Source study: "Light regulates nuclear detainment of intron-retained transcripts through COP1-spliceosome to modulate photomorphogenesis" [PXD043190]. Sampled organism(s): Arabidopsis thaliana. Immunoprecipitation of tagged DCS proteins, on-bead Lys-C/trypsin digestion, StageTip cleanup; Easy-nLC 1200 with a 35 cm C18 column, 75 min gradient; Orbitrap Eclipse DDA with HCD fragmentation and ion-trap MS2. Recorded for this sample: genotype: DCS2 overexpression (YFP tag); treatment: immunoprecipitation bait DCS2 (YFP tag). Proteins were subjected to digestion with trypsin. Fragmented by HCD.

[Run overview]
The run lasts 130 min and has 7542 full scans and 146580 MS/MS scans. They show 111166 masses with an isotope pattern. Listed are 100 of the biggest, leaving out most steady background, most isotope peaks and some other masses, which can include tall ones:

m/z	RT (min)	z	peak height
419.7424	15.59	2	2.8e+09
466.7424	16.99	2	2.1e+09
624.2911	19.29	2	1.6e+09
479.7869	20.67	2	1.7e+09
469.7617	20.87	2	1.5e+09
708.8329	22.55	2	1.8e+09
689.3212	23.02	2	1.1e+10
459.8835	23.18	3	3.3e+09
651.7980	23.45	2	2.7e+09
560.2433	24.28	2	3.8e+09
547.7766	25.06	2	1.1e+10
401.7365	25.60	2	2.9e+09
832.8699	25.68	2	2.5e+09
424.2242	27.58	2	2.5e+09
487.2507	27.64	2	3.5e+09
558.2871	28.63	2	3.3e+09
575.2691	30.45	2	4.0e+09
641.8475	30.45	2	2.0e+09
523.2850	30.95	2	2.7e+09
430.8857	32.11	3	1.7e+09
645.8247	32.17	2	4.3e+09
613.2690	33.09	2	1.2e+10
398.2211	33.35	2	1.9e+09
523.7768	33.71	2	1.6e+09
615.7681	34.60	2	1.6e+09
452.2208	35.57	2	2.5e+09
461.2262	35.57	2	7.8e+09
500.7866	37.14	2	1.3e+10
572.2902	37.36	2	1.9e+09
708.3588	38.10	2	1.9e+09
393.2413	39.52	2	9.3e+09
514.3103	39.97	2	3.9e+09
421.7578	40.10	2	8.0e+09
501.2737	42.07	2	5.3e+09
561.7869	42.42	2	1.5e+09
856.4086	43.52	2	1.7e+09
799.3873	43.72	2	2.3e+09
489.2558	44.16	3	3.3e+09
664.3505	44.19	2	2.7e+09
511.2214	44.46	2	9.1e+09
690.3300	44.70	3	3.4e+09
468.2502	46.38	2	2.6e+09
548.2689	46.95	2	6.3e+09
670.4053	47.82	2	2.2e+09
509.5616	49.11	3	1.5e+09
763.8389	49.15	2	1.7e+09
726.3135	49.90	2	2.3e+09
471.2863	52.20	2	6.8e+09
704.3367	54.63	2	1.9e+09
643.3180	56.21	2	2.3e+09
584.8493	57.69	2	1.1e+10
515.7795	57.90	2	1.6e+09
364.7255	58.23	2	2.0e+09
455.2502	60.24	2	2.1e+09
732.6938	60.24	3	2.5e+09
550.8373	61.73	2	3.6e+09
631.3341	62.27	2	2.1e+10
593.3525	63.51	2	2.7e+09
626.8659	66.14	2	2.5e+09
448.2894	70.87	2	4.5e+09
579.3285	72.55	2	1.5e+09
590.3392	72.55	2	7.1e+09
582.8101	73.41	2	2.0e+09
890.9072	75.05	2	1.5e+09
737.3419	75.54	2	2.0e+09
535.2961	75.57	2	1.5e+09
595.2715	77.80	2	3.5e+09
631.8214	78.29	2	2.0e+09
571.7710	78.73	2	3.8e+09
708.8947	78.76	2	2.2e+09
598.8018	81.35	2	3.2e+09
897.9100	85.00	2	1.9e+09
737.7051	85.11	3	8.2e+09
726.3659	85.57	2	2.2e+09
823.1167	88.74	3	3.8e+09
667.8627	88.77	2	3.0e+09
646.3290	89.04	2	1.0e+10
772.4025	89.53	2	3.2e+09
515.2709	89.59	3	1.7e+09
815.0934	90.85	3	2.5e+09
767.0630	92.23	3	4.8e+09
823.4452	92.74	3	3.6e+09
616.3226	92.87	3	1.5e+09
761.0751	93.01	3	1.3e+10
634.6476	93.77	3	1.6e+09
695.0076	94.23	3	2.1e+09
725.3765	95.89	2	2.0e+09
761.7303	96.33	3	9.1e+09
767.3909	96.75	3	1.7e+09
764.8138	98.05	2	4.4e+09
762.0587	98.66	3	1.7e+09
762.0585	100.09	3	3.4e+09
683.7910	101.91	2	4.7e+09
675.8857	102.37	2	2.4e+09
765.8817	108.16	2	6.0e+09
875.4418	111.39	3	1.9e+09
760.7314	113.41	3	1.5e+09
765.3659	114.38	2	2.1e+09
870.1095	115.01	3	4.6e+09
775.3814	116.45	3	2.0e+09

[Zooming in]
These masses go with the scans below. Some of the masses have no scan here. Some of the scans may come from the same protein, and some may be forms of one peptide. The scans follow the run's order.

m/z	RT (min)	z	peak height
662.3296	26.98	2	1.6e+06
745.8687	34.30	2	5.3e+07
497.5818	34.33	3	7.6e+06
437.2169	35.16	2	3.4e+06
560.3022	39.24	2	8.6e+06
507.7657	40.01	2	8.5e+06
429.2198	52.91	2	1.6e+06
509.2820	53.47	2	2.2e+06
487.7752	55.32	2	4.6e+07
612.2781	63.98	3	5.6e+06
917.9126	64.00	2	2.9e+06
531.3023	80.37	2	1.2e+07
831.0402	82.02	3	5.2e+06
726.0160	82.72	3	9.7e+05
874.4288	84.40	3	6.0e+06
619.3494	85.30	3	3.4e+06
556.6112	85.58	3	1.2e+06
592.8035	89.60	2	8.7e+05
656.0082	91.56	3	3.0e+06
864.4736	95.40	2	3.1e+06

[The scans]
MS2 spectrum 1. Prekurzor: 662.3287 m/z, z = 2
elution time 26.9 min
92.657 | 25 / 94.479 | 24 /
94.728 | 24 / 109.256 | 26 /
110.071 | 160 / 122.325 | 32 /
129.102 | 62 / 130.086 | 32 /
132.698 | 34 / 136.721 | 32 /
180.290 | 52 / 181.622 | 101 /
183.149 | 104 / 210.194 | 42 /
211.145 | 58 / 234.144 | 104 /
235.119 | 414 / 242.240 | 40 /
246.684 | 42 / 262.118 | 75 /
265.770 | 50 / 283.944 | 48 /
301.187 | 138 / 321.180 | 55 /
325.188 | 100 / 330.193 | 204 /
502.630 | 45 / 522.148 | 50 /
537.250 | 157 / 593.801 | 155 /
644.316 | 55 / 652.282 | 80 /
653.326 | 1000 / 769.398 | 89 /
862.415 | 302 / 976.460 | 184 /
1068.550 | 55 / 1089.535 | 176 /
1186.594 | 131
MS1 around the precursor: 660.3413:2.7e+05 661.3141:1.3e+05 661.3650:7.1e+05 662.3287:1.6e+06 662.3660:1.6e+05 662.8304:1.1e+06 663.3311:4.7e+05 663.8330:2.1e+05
Peak assignments: 110.071 (Imm-H), 129.102 (y1-18), 130.086 (y1-17), 183.149 (int. PL-28), 211.145 (int. PL), 234.144 (y2), 235.119 (b2), 321.180 (y3), 325.188 (int. PLN), 330.193 (b3-18), 537.250 (y5), 593.801 (y11^2+), 652.282 (y6), 653.326 (precursor-18^2+), 769.398 (b7-18), 862.415 (y8), 976.460 (y9), 1089.535 (y10), 1186.594 (y11)
Peptide call: HPLNPIDESSSK - 99%
Protein: Spermidine synthase 1 (SPDSYN1, Q9ZUB3)

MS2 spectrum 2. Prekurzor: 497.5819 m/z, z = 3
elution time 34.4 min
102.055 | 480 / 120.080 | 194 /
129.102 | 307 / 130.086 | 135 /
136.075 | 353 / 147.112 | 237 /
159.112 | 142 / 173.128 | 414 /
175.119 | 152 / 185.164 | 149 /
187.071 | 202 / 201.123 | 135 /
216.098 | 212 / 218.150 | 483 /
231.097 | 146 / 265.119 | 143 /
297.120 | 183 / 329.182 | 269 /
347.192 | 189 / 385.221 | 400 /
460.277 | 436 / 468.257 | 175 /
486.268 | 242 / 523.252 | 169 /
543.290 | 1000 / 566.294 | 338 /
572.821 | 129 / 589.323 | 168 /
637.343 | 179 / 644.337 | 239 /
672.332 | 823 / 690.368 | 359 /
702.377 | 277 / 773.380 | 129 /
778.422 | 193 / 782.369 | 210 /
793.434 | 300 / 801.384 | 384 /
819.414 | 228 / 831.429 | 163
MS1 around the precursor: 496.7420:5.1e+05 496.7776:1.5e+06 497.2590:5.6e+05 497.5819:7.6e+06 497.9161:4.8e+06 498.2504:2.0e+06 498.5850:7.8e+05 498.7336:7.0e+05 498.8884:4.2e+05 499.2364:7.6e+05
Peak assignments: 102.055 (Imm-E), 129.102 (y1-18), 130.086 (y1-17), 147.112 (y1), 187.071 (int. GE), 201.123 (y2-17), 218.150 (y2), 231.097 (int. ET), 329.182 (y3-18), 347.192 (y3), 385.221 (b3), 460.277 (y4), 468.257 (b4-18), 486.268 (b4), 543.290 (b5), 589.323 (y5), 644.337 (a6), 672.332 (b6), 690.368 (y6), 819.414 (y7)
Peptide call: RLDTGEETELEAK - 99%
Protein: NADPH-dependent thioredoxin reductase 3 (NTRC, O22229)

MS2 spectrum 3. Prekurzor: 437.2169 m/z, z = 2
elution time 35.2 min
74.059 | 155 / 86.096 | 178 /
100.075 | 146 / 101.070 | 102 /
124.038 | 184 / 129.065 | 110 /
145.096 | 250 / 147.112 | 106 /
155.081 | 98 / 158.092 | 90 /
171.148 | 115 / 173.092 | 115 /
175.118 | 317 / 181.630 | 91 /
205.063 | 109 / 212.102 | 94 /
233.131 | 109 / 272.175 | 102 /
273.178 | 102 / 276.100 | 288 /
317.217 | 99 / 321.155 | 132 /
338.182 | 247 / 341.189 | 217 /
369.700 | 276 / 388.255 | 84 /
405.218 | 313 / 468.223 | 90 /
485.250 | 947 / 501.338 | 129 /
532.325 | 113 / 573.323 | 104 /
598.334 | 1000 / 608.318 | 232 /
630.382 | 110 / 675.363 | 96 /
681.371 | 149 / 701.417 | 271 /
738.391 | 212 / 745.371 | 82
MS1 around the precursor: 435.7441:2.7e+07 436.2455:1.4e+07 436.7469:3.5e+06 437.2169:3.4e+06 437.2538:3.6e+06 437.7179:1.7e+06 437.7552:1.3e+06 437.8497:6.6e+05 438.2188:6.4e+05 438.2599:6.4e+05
Peak assignments: 86.096 (Imm-L/I), 101.070 (a2), 129.065 (b2), 158.092 (y1-17), 175.118 (y1), 205.063 (int. GM(+15.99)), 212.102 (b3-64), 276.100 (b3), 321.155 (y2-17), 338.182 (y2), 405.218 (precursor-64^2+), 468.223 (y3-17), 485.250 (y3), 598.334 (y4), 681.371 (y5-64), 738.391 (y6-64), 745.371 (y5)
Peptide call: AGM(+15.99)IFYR - 99%
Protein: Serine hydroxymethyltransferase 4 (SHM4, O23254) (or a close relative)

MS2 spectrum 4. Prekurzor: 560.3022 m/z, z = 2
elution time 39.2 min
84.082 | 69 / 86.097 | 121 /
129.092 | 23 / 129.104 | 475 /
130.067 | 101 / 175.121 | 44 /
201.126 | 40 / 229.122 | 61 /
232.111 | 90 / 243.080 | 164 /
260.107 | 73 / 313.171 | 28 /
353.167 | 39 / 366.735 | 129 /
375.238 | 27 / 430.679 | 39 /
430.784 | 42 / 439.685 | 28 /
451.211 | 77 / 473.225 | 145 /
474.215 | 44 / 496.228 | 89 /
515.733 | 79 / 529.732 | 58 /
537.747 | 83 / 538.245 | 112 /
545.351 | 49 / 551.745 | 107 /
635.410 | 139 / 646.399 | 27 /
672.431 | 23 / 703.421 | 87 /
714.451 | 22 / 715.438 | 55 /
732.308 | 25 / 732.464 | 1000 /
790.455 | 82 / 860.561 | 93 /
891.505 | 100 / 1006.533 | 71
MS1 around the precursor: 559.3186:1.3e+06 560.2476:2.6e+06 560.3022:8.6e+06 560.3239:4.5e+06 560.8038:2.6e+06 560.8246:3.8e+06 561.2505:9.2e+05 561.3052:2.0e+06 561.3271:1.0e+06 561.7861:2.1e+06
Peak assignments: 86.097 (Imm-L/I), 175.121 (y1), 201.126 (a2), 229.122 (b2), 375.238 (y3), 545.351 (y5), 646.399 (y6), 703.421 (y7), 790.455 (y8), 891.505 (y9), 1006.533 (y10)
Peptide call: IDTSGTGIVTR - 99%
Protein: Serine/threonine protein phosphatase 2A regulatory subunit B''alpha (B''ALPHA, Q9XGR4)

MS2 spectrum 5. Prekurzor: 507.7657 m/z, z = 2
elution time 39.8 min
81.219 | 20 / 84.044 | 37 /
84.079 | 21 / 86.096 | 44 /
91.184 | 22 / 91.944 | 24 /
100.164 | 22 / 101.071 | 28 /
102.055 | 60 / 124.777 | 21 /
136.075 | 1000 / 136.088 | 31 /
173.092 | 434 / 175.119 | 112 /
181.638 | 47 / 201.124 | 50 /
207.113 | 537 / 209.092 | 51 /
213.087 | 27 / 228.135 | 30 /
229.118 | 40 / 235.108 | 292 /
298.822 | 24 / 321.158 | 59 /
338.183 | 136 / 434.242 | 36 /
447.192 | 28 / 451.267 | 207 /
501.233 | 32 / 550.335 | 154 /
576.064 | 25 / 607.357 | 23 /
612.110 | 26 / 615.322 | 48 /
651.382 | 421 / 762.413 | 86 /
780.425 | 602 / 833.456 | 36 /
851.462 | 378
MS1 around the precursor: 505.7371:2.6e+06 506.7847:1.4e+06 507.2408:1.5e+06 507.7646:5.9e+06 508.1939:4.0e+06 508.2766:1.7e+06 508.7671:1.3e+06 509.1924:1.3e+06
Peak assignments: 84.044 (Imm-E-18), 86.096 (Imm-L/I), 102.055 (Imm-E), 136.075 (Imm-Y), 175.119 (y1), 201.124 (int. TV), 207.113 (a2), 235.108 (b2), 321.158 (y2-17), 338.183 (y2), 434.242 (y3-17), 447.192 (b4-18), 451.267 (y3), 550.335 (y4), 651.382 (y5), 762.413 (y6-18), 780.425 (y6), 833.456 (y7-18), 851.462 (y7)
Peptide call: YAETVIYR - 99%
Protein: Serine/threonine protein phosphatase 2A regulatory subunit B''alpha (B''ALPHA, Q9XGR4) (or a close relative)

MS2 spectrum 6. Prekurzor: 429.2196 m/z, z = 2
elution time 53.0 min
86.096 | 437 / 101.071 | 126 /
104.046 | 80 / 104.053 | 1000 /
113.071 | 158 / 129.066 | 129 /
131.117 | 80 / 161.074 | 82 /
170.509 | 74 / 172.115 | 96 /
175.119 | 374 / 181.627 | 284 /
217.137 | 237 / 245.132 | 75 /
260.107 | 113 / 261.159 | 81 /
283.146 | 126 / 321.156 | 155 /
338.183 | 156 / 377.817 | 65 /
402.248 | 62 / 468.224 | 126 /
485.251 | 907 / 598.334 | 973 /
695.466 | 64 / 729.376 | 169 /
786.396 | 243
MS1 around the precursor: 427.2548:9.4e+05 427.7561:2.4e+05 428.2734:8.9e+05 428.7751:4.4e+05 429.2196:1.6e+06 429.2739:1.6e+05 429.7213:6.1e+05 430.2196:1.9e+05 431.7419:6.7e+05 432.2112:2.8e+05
Compared with scan 3, the neutral mass is about 15.99 Da lighter. Recurring here: that scan's b2, y1, y2, y3 and y4. Moved by the same mass: scan 3's b3 to 260.107, y5 to 729.376.
Peak assignments: 86.096 (Imm-L/I), 101.071 (a2), 104.053 (Imm-M), 129.066 (b2), 175.119 (y1), 217.137 (int. MI-28), 245.132 (int. MI), 260.107 (b3), 261.159 (int. IF), 321.156 (y2-17), 338.183 (y2), 468.224 (y3-17), 485.251 (y3), 598.334 (y4), 729.376 (y5), 786.396 (y6)
Peptide call: AGMIFYR - 99%
Protein: Serine hydroxymethyltransferase 4 (SHM4, O23254) (or a close relative)

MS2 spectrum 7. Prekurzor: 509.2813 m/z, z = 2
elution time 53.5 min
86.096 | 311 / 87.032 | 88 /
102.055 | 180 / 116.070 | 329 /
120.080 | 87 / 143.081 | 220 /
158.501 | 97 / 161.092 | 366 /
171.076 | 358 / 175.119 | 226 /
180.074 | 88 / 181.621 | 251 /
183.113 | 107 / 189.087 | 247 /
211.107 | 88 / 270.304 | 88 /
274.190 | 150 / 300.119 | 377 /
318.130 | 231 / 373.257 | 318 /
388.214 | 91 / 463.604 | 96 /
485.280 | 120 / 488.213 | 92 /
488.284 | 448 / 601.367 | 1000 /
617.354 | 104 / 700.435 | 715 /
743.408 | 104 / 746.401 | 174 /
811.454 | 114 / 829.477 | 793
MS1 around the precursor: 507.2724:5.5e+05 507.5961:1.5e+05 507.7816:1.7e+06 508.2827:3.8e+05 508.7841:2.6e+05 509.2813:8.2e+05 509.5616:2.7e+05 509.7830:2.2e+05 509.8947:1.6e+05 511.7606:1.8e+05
Peak assignments: 86.096 (Imm-L/I), 102.055 (Imm-E), 161.092 (a2), 171.076 (b2-18), 175.119 (y1), 189.087 (b2), 300.119 (b3-18), 318.130 (b3), 488.284 (y4), 601.367 (y5), 700.435 (y6), 829.477 (y7)
Peptide call: TSEVILAER - 99%
Protein: Jacalin-related lectin 11 (JAL11, Q5XF82)

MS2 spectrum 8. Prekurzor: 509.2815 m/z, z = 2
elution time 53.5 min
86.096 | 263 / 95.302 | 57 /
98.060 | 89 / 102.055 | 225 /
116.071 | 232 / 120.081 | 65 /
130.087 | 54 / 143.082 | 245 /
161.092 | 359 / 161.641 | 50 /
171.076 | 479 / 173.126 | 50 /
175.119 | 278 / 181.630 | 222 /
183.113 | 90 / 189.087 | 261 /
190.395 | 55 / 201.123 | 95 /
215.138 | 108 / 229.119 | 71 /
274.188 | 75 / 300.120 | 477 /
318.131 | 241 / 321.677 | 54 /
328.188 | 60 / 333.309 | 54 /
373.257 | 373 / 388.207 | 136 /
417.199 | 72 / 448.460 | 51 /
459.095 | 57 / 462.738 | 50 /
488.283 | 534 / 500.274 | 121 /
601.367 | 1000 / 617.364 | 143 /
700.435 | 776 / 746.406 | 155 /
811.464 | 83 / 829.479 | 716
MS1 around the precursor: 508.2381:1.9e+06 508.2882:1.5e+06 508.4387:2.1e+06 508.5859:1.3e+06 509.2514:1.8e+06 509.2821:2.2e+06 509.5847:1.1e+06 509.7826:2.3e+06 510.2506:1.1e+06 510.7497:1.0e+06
Same precursor as scan 7 and at about the same time. Shared peaks include that scan's b2, b3, y1, y4, y5, y6 and y7.
Peak assignments: 86.096 (Imm-L/I), 102.055 (Imm-E), 161.092 (a2), 171.076 (b2-18), 175.119 (y1), 189.087 (b2), 201.123 (int. EV-28), 229.119 (int. EV), 300.120 (b3-18), 318.131 (b3), 417.199 (b4), 488.283 (y4), 500.274 (precursor-18^2+), 601.367 (y5), 700.435 (y6), 811.464 (y7-18), 829.479 (y7)
Peptide call: TSEVILAER - 99%
Protein: Jacalin-related lectin 11 (JAL11, Q5XF82)

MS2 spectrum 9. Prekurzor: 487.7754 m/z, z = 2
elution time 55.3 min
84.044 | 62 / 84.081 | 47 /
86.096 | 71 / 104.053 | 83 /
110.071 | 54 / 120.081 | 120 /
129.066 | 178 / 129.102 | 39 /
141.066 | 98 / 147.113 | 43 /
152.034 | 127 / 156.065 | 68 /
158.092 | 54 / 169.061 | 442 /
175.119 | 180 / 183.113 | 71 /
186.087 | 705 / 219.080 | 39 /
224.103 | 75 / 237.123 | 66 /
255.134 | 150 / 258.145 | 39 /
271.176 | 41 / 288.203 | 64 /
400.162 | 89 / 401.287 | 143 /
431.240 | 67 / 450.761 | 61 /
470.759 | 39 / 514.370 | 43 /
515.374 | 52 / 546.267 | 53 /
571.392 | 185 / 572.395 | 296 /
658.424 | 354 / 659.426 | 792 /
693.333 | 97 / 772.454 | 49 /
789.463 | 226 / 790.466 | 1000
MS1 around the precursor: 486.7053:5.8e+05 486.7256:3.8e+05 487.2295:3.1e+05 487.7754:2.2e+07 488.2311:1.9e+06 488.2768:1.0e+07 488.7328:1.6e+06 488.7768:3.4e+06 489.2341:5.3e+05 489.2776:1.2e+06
Peak assignments: 84.044 (Imm-Q-17), 86.096 (Imm-L/I), 104.053 (Imm-M), 158.092 (a2), 169.061 (b2-17), 175.119 (y1), 186.087 (b2), 219.080 (int. MS), 258.145 (int. SGI), 271.176 (y2-17), 288.203 (y2), 401.287 (y3), 514.370 (y4), 571.392 (y5), 658.424 (y6), 789.463 (y7)
Peptide call: GQMSGILLR - 99%
Protein: NADPH-dependent thioredoxin reductase 3 (NTRC, O22229)

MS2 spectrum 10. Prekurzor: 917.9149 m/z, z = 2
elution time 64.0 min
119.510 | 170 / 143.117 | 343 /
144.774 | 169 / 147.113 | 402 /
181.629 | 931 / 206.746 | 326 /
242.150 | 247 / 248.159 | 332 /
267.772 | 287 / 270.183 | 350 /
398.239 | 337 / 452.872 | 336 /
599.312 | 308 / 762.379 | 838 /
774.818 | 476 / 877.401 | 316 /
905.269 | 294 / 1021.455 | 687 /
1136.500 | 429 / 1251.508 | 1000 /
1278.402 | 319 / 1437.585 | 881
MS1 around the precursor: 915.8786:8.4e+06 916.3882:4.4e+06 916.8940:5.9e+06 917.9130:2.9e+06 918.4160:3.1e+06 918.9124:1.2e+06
Peak assignments: 147.113 (y1), 242.150 (int. IQ), 248.159 (y2), 270.183 (b3), 398.239 (b4), 599.312 (y5), 762.379 (y6), 774.818 (y13-17^2+), 877.401 (y7), 1021.455 (y9), 1251.508 (y11), 1437.585 (y12)
Peptide call: VGIQWDDGSDYHDVTK - 99%
Protein: Jacalin-related lectin 11 (JAL11, Q5XF82)

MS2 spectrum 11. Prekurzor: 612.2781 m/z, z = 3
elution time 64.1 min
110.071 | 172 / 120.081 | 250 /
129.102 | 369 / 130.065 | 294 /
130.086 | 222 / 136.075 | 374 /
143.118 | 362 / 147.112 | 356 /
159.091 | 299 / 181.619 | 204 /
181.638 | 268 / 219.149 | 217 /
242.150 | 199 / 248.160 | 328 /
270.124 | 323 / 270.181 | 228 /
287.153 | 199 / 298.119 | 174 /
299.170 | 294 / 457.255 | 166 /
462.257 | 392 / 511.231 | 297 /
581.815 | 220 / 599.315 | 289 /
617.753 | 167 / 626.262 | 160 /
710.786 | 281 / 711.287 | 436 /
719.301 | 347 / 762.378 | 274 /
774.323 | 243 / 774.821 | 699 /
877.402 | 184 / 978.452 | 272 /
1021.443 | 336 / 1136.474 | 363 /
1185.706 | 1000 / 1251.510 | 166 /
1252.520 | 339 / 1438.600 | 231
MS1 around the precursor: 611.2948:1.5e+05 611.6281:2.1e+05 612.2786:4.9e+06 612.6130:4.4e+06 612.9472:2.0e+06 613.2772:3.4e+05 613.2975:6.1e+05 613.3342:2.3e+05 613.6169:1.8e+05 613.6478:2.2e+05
Same neutral mass as scan 10, in a different charge state and at about the same time. Recurring here: that scan's b3, y1, y2, y5, y6, y7, y9 and y11.
Peak assignments: 110.071 (Imm-H), 129.102 (a2), 130.086 (y1-17), 136.075 (Imm-Y), 147.112 (y1), 159.091 (Imm-W), 242.150 (int. IQ), 248.160 (y2), 270.181 (b3), 299.170 (int. GIQ), 462.257 (y4), 511.231 (y9^2+), 599.315 (y5), 617.753 (y11-17^2+), 626.262 (y11^2+), 710.786 (y12-17^2+), 711.287 (y12-17^2+ iso1), 719.301 (y12^2+), 762.378 (y6), 774.323 (y13-18^2+), 774.821 (y13-17^2+), 877.402 (y7), 1021.443 (y9), 1136.474 (y10), 1251.510 (y11)
Peptide call: VGIQWDDGSDYHDVTK - 99%
Protein: Jacalin-related lectin 11 (JAL11, Q5XF82)

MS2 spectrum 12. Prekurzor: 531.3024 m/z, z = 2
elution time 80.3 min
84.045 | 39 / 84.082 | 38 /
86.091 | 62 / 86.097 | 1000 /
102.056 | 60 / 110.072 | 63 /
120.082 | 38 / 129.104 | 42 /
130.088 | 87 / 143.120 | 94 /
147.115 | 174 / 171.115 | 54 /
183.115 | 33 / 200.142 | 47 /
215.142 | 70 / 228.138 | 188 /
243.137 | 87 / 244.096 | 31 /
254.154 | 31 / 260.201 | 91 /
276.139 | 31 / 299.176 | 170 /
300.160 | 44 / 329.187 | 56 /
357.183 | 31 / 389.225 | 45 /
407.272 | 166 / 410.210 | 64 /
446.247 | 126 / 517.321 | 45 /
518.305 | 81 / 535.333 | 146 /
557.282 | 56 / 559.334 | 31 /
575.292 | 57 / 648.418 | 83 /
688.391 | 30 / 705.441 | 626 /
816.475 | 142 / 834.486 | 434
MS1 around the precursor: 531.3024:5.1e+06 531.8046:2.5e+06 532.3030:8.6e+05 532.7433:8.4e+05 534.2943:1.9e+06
Peak assignments: 84.045 (Imm-E-18), 84.082 (Imm-K-17), 86.097 (Imm-L/I), 102.056 (Imm-E), 120.082 (Imm-F), 129.104 (y1-18), 130.088 (y1-17), 143.120 (int. GL-28), 147.115 (y1), 171.115 (int. GL), 200.142 (a3), 215.142 (int. LE-28), 228.138 (b3), 243.137 (int. LE), 260.201 (y2), 276.139 (int. QF), 299.176 (int. GIQ), 300.160 (int. GLE), 329.187 (a4), 357.183 (b4), 389.225 (int. IQF), 407.272 (y3), 446.247 (int. GIQF), 517.321 (y4-18), 518.305 (y4-17), 535.333 (y4), 648.418 (y5), 705.441 (y6), 816.475 (y7-18), 834.486 (y7)
Peptide call: GGLEGIQFIK - 99%
Protein: Jacalin-related lectin 11 (JAL11, Q5XF82) (or a close relative)

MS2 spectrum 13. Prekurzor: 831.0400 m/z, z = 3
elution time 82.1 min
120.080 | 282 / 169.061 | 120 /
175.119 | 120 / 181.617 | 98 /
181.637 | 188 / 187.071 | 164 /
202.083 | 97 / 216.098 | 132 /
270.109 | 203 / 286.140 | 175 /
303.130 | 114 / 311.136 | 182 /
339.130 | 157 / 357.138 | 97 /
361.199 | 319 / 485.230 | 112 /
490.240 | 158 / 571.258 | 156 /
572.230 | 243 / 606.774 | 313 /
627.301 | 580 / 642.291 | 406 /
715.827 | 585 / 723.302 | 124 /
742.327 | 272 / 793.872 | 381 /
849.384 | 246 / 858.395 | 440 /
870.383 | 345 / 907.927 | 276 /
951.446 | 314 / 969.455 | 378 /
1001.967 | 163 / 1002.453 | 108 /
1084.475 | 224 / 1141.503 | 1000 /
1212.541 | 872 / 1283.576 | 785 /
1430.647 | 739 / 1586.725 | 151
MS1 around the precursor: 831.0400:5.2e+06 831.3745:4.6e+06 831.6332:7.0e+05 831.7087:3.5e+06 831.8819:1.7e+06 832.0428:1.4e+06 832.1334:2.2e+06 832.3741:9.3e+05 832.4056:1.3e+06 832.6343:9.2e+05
Peak assignments: 120.080 (Imm-F), 169.061 (b2-18), 175.119 (y1), 187.071 (b2), 202.083 (int. SN), 216.098 (int. NT), 270.109 (b3-18), 286.140 (int. VEG), 303.130 (int. TSN), 357.138 (b4-18), 361.199 (y2), 485.230 (y7^2+), 490.240 (y3), 571.258 (y9^2+), 572.230 (b6-18), 606.774 (y10^2+), 627.301 (y4), 642.291 (y11^2+), 715.827 (y12^2+), 742.327 (y5), 793.872 (y14^2+), 849.384 (y15-18^2+), 858.395 (y15^2+), 870.383 (y6), 907.927 (y16^2+), 951.446 (y17^2+), 969.455 (y7), 1001.967 (y18^2+), 1084.475 (y8), 1141.503 (y9), 1212.541 (y10), 1283.576 (y11), 1430.647 (y12), 1586.725 (y14)
Peptide call: EGTSNTSVEGVFAAGDVQDHEWR - 99%
Protein: NADPH-dependent thioredoxin reductase 3 (NTRC, O22229)

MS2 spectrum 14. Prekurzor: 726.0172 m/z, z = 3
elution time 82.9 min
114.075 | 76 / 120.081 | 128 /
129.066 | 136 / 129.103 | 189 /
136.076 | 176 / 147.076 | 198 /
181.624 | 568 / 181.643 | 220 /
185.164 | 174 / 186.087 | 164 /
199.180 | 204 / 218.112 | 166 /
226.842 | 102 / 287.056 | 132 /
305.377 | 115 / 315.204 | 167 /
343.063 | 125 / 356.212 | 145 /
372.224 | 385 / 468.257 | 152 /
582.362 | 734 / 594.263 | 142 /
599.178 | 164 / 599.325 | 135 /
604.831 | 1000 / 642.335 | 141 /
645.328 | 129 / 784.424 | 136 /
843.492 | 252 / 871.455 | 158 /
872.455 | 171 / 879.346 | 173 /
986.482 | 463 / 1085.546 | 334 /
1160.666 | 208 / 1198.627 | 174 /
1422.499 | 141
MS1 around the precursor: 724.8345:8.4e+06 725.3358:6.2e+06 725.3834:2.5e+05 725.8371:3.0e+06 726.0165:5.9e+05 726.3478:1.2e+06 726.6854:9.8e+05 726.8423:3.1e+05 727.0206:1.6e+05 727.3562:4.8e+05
Peak assignments: 129.103 (y1-18), 136.076 (Imm-Y), 186.087 (b2), 315.204 (y3), 372.224 (y4), 582.362 (y6), 784.424 (y8), 871.455 (y9), 872.455 (y9 iso1), 879.346 (b9), 986.482 (y10), 1085.546 (y11), 1198.627 (y12)
Peptide call: NAAEGSYDAVIVDSSDPIGPAK - 90%
Protein: Spermidine synthase 1 (SPDSYN1, Q9ZUB3)

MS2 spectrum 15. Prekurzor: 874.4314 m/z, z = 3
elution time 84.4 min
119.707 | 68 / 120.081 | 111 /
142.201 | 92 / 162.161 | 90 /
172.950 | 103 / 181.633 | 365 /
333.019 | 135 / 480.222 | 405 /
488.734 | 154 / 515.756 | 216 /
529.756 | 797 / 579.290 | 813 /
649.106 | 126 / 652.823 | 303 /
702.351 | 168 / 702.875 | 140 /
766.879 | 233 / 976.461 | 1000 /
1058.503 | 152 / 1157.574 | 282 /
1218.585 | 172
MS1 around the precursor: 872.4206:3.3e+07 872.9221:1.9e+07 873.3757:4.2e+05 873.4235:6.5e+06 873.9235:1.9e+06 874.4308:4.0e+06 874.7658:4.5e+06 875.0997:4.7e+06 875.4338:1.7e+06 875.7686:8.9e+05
Peak assignments: 120.081 (Imm-F), 480.222 (b9^2+), 488.734 (y9^2+), 529.756 (b10^2+), 579.290 (b11^2+), 652.823 (b12^2+), 702.351 (b13^2+), 766.879 (b14^2+), 976.461 (y9), 1058.503 (b10), 1157.574 (b11), 1218.585 (y11)
Peptide call: AHAQDHLGEVVFVELPEDNTSVSK - 90%
Protein: Glycine cleavage system H protein 1, mitochondrial (GDH1, P25855)

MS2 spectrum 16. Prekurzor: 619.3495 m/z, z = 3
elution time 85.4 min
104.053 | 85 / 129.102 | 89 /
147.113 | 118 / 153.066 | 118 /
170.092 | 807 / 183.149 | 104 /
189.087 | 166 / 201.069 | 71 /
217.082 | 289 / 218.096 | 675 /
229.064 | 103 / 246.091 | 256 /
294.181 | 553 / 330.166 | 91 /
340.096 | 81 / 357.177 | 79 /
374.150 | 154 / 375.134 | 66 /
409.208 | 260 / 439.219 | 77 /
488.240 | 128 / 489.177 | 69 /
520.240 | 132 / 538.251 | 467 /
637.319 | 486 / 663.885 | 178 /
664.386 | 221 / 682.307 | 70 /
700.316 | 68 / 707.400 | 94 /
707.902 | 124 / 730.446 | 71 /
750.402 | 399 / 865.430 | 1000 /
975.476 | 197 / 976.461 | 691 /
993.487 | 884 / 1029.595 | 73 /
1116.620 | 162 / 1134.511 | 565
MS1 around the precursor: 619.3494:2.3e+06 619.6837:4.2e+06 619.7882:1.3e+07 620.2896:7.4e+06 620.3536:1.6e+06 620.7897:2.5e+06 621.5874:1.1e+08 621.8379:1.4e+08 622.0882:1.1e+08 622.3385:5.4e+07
Peak assignments: 129.102 (y1-18), 147.113 (y1), 189.087 (a2), 217.082 (b2), 330.166 (b3), 663.885 (y12^2+), 664.386 (y12^2+ iso1), 707.400 (y13^2+), 707.902 (y13^2+ iso1), 730.446 (y6), 1029.595 (y9), 1116.620 (y10)
Peptide call: SEILSPISGEIIEVNKK - 90%
Protein: Glycine cleavage system H protein 1, mitochondrial (GDH1, P25855)

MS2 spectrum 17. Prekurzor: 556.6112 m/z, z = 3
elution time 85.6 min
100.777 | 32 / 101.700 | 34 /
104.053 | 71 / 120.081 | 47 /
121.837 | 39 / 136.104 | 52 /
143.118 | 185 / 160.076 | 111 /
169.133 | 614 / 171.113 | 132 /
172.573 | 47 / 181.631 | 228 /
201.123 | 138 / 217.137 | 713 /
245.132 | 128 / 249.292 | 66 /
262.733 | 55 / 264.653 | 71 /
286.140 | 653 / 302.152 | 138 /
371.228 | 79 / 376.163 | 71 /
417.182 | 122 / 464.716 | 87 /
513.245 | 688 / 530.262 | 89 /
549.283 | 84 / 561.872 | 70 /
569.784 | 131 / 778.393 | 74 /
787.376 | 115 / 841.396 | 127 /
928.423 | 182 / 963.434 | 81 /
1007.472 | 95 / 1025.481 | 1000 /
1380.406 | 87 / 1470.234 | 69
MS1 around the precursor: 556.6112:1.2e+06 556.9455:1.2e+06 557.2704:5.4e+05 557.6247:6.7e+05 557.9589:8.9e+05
Peak assignments: 104.053 (Imm-M), 143.118 (int. GL-28), 171.113 (int. GL), 217.137 (a2), 245.132 (b2), 286.140 (int. GLD), 302.152 (b3), 376.163 (y3), 417.182 (int. MGLD), 464.716 (y9^2+), 513.245 (y10^2+), 530.262 (b5), 569.784 (y11^2+), 841.396 (y8), 928.423 (y9), 1007.472 (y10-18), 1025.481 (y10)
Peptide call: IMGLDLPSGGHLTHGY - 75%; else IMGLDLPSGGHITHGY - 10%
Mass alone cannot separate the I and L versions.
Protein: Serine hydroxymethyltransferase 4 (SHM4, O23254) (or a close relative)

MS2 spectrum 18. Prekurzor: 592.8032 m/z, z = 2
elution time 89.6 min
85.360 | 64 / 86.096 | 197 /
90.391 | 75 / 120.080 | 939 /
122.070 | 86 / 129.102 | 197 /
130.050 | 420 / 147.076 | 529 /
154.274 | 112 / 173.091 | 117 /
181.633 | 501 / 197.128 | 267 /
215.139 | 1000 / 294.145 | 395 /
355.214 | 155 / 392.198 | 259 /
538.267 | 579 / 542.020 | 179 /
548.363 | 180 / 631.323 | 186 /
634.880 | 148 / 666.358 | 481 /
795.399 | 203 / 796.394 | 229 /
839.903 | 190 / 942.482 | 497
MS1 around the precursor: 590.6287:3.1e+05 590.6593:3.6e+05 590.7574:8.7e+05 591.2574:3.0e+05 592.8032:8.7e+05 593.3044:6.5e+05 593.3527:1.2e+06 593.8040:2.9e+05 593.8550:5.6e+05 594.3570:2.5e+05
Peak assignments: 86.096 (Imm-L/I), 120.080 (Imm-F), 130.050 (y1-17), 147.076 (y1), 215.139 (a2), 294.145 (y2), 392.198 (int. PFF), 538.267 (y4), 666.358 (y5), 795.399 (y6), 942.482 (y7)
Peptide call: ELFEKPFFQ - 99%
Protein: Spermidine synthase 1 (SPDSYN1, Q9ZUB3)

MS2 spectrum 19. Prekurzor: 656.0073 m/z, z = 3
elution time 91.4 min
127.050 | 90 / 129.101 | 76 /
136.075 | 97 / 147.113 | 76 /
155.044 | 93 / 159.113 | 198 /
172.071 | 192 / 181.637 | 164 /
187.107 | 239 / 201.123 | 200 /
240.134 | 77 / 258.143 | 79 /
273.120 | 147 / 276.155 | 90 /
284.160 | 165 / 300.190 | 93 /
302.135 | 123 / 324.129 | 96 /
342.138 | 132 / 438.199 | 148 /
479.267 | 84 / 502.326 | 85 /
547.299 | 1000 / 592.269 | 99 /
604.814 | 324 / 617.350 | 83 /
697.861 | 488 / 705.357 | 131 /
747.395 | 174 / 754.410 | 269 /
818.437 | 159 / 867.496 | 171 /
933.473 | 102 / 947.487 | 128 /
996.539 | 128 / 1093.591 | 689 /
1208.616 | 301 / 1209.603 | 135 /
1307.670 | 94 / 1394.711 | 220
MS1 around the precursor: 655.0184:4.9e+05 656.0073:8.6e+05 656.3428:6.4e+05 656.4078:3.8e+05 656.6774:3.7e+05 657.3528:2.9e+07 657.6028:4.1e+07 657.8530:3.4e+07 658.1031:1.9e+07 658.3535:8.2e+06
Peak assignments: 129.101 (y1-18), 147.113 (y1), 155.044 (b2-17), 159.113 (int. VS-28), 172.071 (b2), 187.107 (int. VS), 201.123 (int. SL), 258.143 (y2-18), 273.120 (b3), 276.155 (y2), 300.190 (int. SLV), 302.135 (int. SVD), 342.138 (b4-18), 502.326 (y4), 547.299 (y9^2+), 592.269 (int. PEIHD), 604.814 (y10^2+), 617.350 (y5), 697.861 (y12^2+), 705.357 (int. PEIHDL), 747.395 (y13^2+), 754.410 (y6), 867.496 (y7), 996.539 (y8), 1093.591 (y9), 1208.616 (y10), 1307.670 (y11), 1394.711 (y12)
Peptide call: GNTSLVSVDPEIHDLIEK - 99%
Protein: Serine hydroxymethyltransferase 4 (SHM4, O23254)

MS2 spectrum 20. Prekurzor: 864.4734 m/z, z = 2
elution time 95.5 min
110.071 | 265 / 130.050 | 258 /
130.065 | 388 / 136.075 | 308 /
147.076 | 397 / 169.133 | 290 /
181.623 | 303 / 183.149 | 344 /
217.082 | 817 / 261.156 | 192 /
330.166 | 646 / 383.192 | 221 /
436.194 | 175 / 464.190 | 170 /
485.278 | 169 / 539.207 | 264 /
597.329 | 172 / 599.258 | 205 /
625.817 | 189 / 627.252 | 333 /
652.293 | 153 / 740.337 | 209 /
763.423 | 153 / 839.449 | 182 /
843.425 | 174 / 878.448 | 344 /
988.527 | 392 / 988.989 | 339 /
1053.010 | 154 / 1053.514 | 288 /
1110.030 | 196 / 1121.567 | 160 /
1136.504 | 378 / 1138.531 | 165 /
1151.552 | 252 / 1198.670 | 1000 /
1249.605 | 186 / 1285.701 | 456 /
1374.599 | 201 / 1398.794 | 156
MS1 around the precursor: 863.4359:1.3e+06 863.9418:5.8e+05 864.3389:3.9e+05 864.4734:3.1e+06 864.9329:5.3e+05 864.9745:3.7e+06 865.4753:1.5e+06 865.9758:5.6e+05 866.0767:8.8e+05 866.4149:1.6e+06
Against scan 16, the neutral mass is about 128.09 Da lighter. Shared peaks include that scan's b2 and b3. Shifted by that mass: scan 16's y10 to 988.527 (y9 here).
Peak assignments: 217.082 (b2), 261.156 (y2), 330.166 (b3), 988.527 (y9), 1198.670 (y11), 1285.701 (y12), 1398.794 (y13)
Peptide call: SEILSPISGEIIEVNK - 90%
Protein: Glycine cleavage system H protein 1, mitochondrial (GDH1, P25855)

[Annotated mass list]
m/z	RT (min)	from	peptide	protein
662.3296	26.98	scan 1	HPLNPIDESSSK	SPDSYN1
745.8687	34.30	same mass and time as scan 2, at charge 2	RLDTGEETELEAK	NTRC
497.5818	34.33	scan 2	RLDTGEETELEAK	NTRC
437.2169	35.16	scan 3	AGM(+15.99)IFYR	SHM4 (or a close relative)
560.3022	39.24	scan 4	IDTSGTGIVTR	B''ALPHA
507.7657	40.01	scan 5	YAETVIYR	B''ALPHA (or a close relative)
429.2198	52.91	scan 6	AGMIFYR	SHM4 (or a close relative)
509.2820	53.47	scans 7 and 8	TSEVILAER	JAL11
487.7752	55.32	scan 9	GQMSGILLR	NTRC
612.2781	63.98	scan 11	VGIQWDDGSDYHDVTK	JAL11
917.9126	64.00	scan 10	VGIQWDDGSDYHDVTK	JAL11
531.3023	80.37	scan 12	GGLEGIQFIK	JAL11 (or a close relative)
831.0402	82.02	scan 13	EGTSNTSVEGVFAAGDVQDHEWR	NTRC
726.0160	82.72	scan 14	NAAEGSYDAVIVDSSDPIGPAK	SPDSYN1
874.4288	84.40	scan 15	AHAQDHLGEVVFVELPEDNTSVSK	GDH1
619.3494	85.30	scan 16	SEILSPISGEIIEVNKK	GDH1
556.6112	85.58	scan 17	IMGLDLPSGGHLTHGY (I or L uncertain)	SHM4 (or a close relative)
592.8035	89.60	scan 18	ELFEKPFFQ	SPDSYN1
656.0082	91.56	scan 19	GNTSLVSVDPEIHDLIEK	SHM4
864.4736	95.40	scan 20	SEILSPISGEIIEVNK	GDH1

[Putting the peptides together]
- Scans 1, 14 and 18: 3 peptides of Spermidine synthase 1 (SPDSYN1, Q9ZUB3). These scans cover residues 189-219 and 291-302 of its 334 residues.
- Scans 2, 9 and 13: 3 peptides of NADPH-dependent thioredoxin reductase 3 (NTRC, O22229). These scans cover residues 297-318 and 349-371 of its 529 residues.
- Scans 3, 6, 17 and 19: 3 peptides of Serine hydroxymethyltransferase 4 (SHM4, O23254). These scans cover residues 8-25, 124-139 and 251-257 of its 471 residues. 2 of the peptides could also come from a close relative.
- Scans 4 and 5: 2 peptides of Serine/threonine protein phosphatase 2A regulatory subunit B''alpha (B''ALPHA, Q9XGR4). These scans cover residues 189-199 and 264-271 of its 538 residues. 1 of the peptides could also come from a close relative.
- Scans 7, 8, 10, 11 and 12: 3 peptides of Jacalin-related lectin 11 (JAL11, Q5XF82). These scans cover residues 12-27, 32-41 and 343-351 of its 444 residues. 1 of the peptides could also come from a close relative.
- Scans 15, 16 and 20: 3 peptides of Glycine cleavage system H protein 1, mitochondrial (GDH1, P25855). These scans cover residues 63-86 and 100-116 of its 165 residues.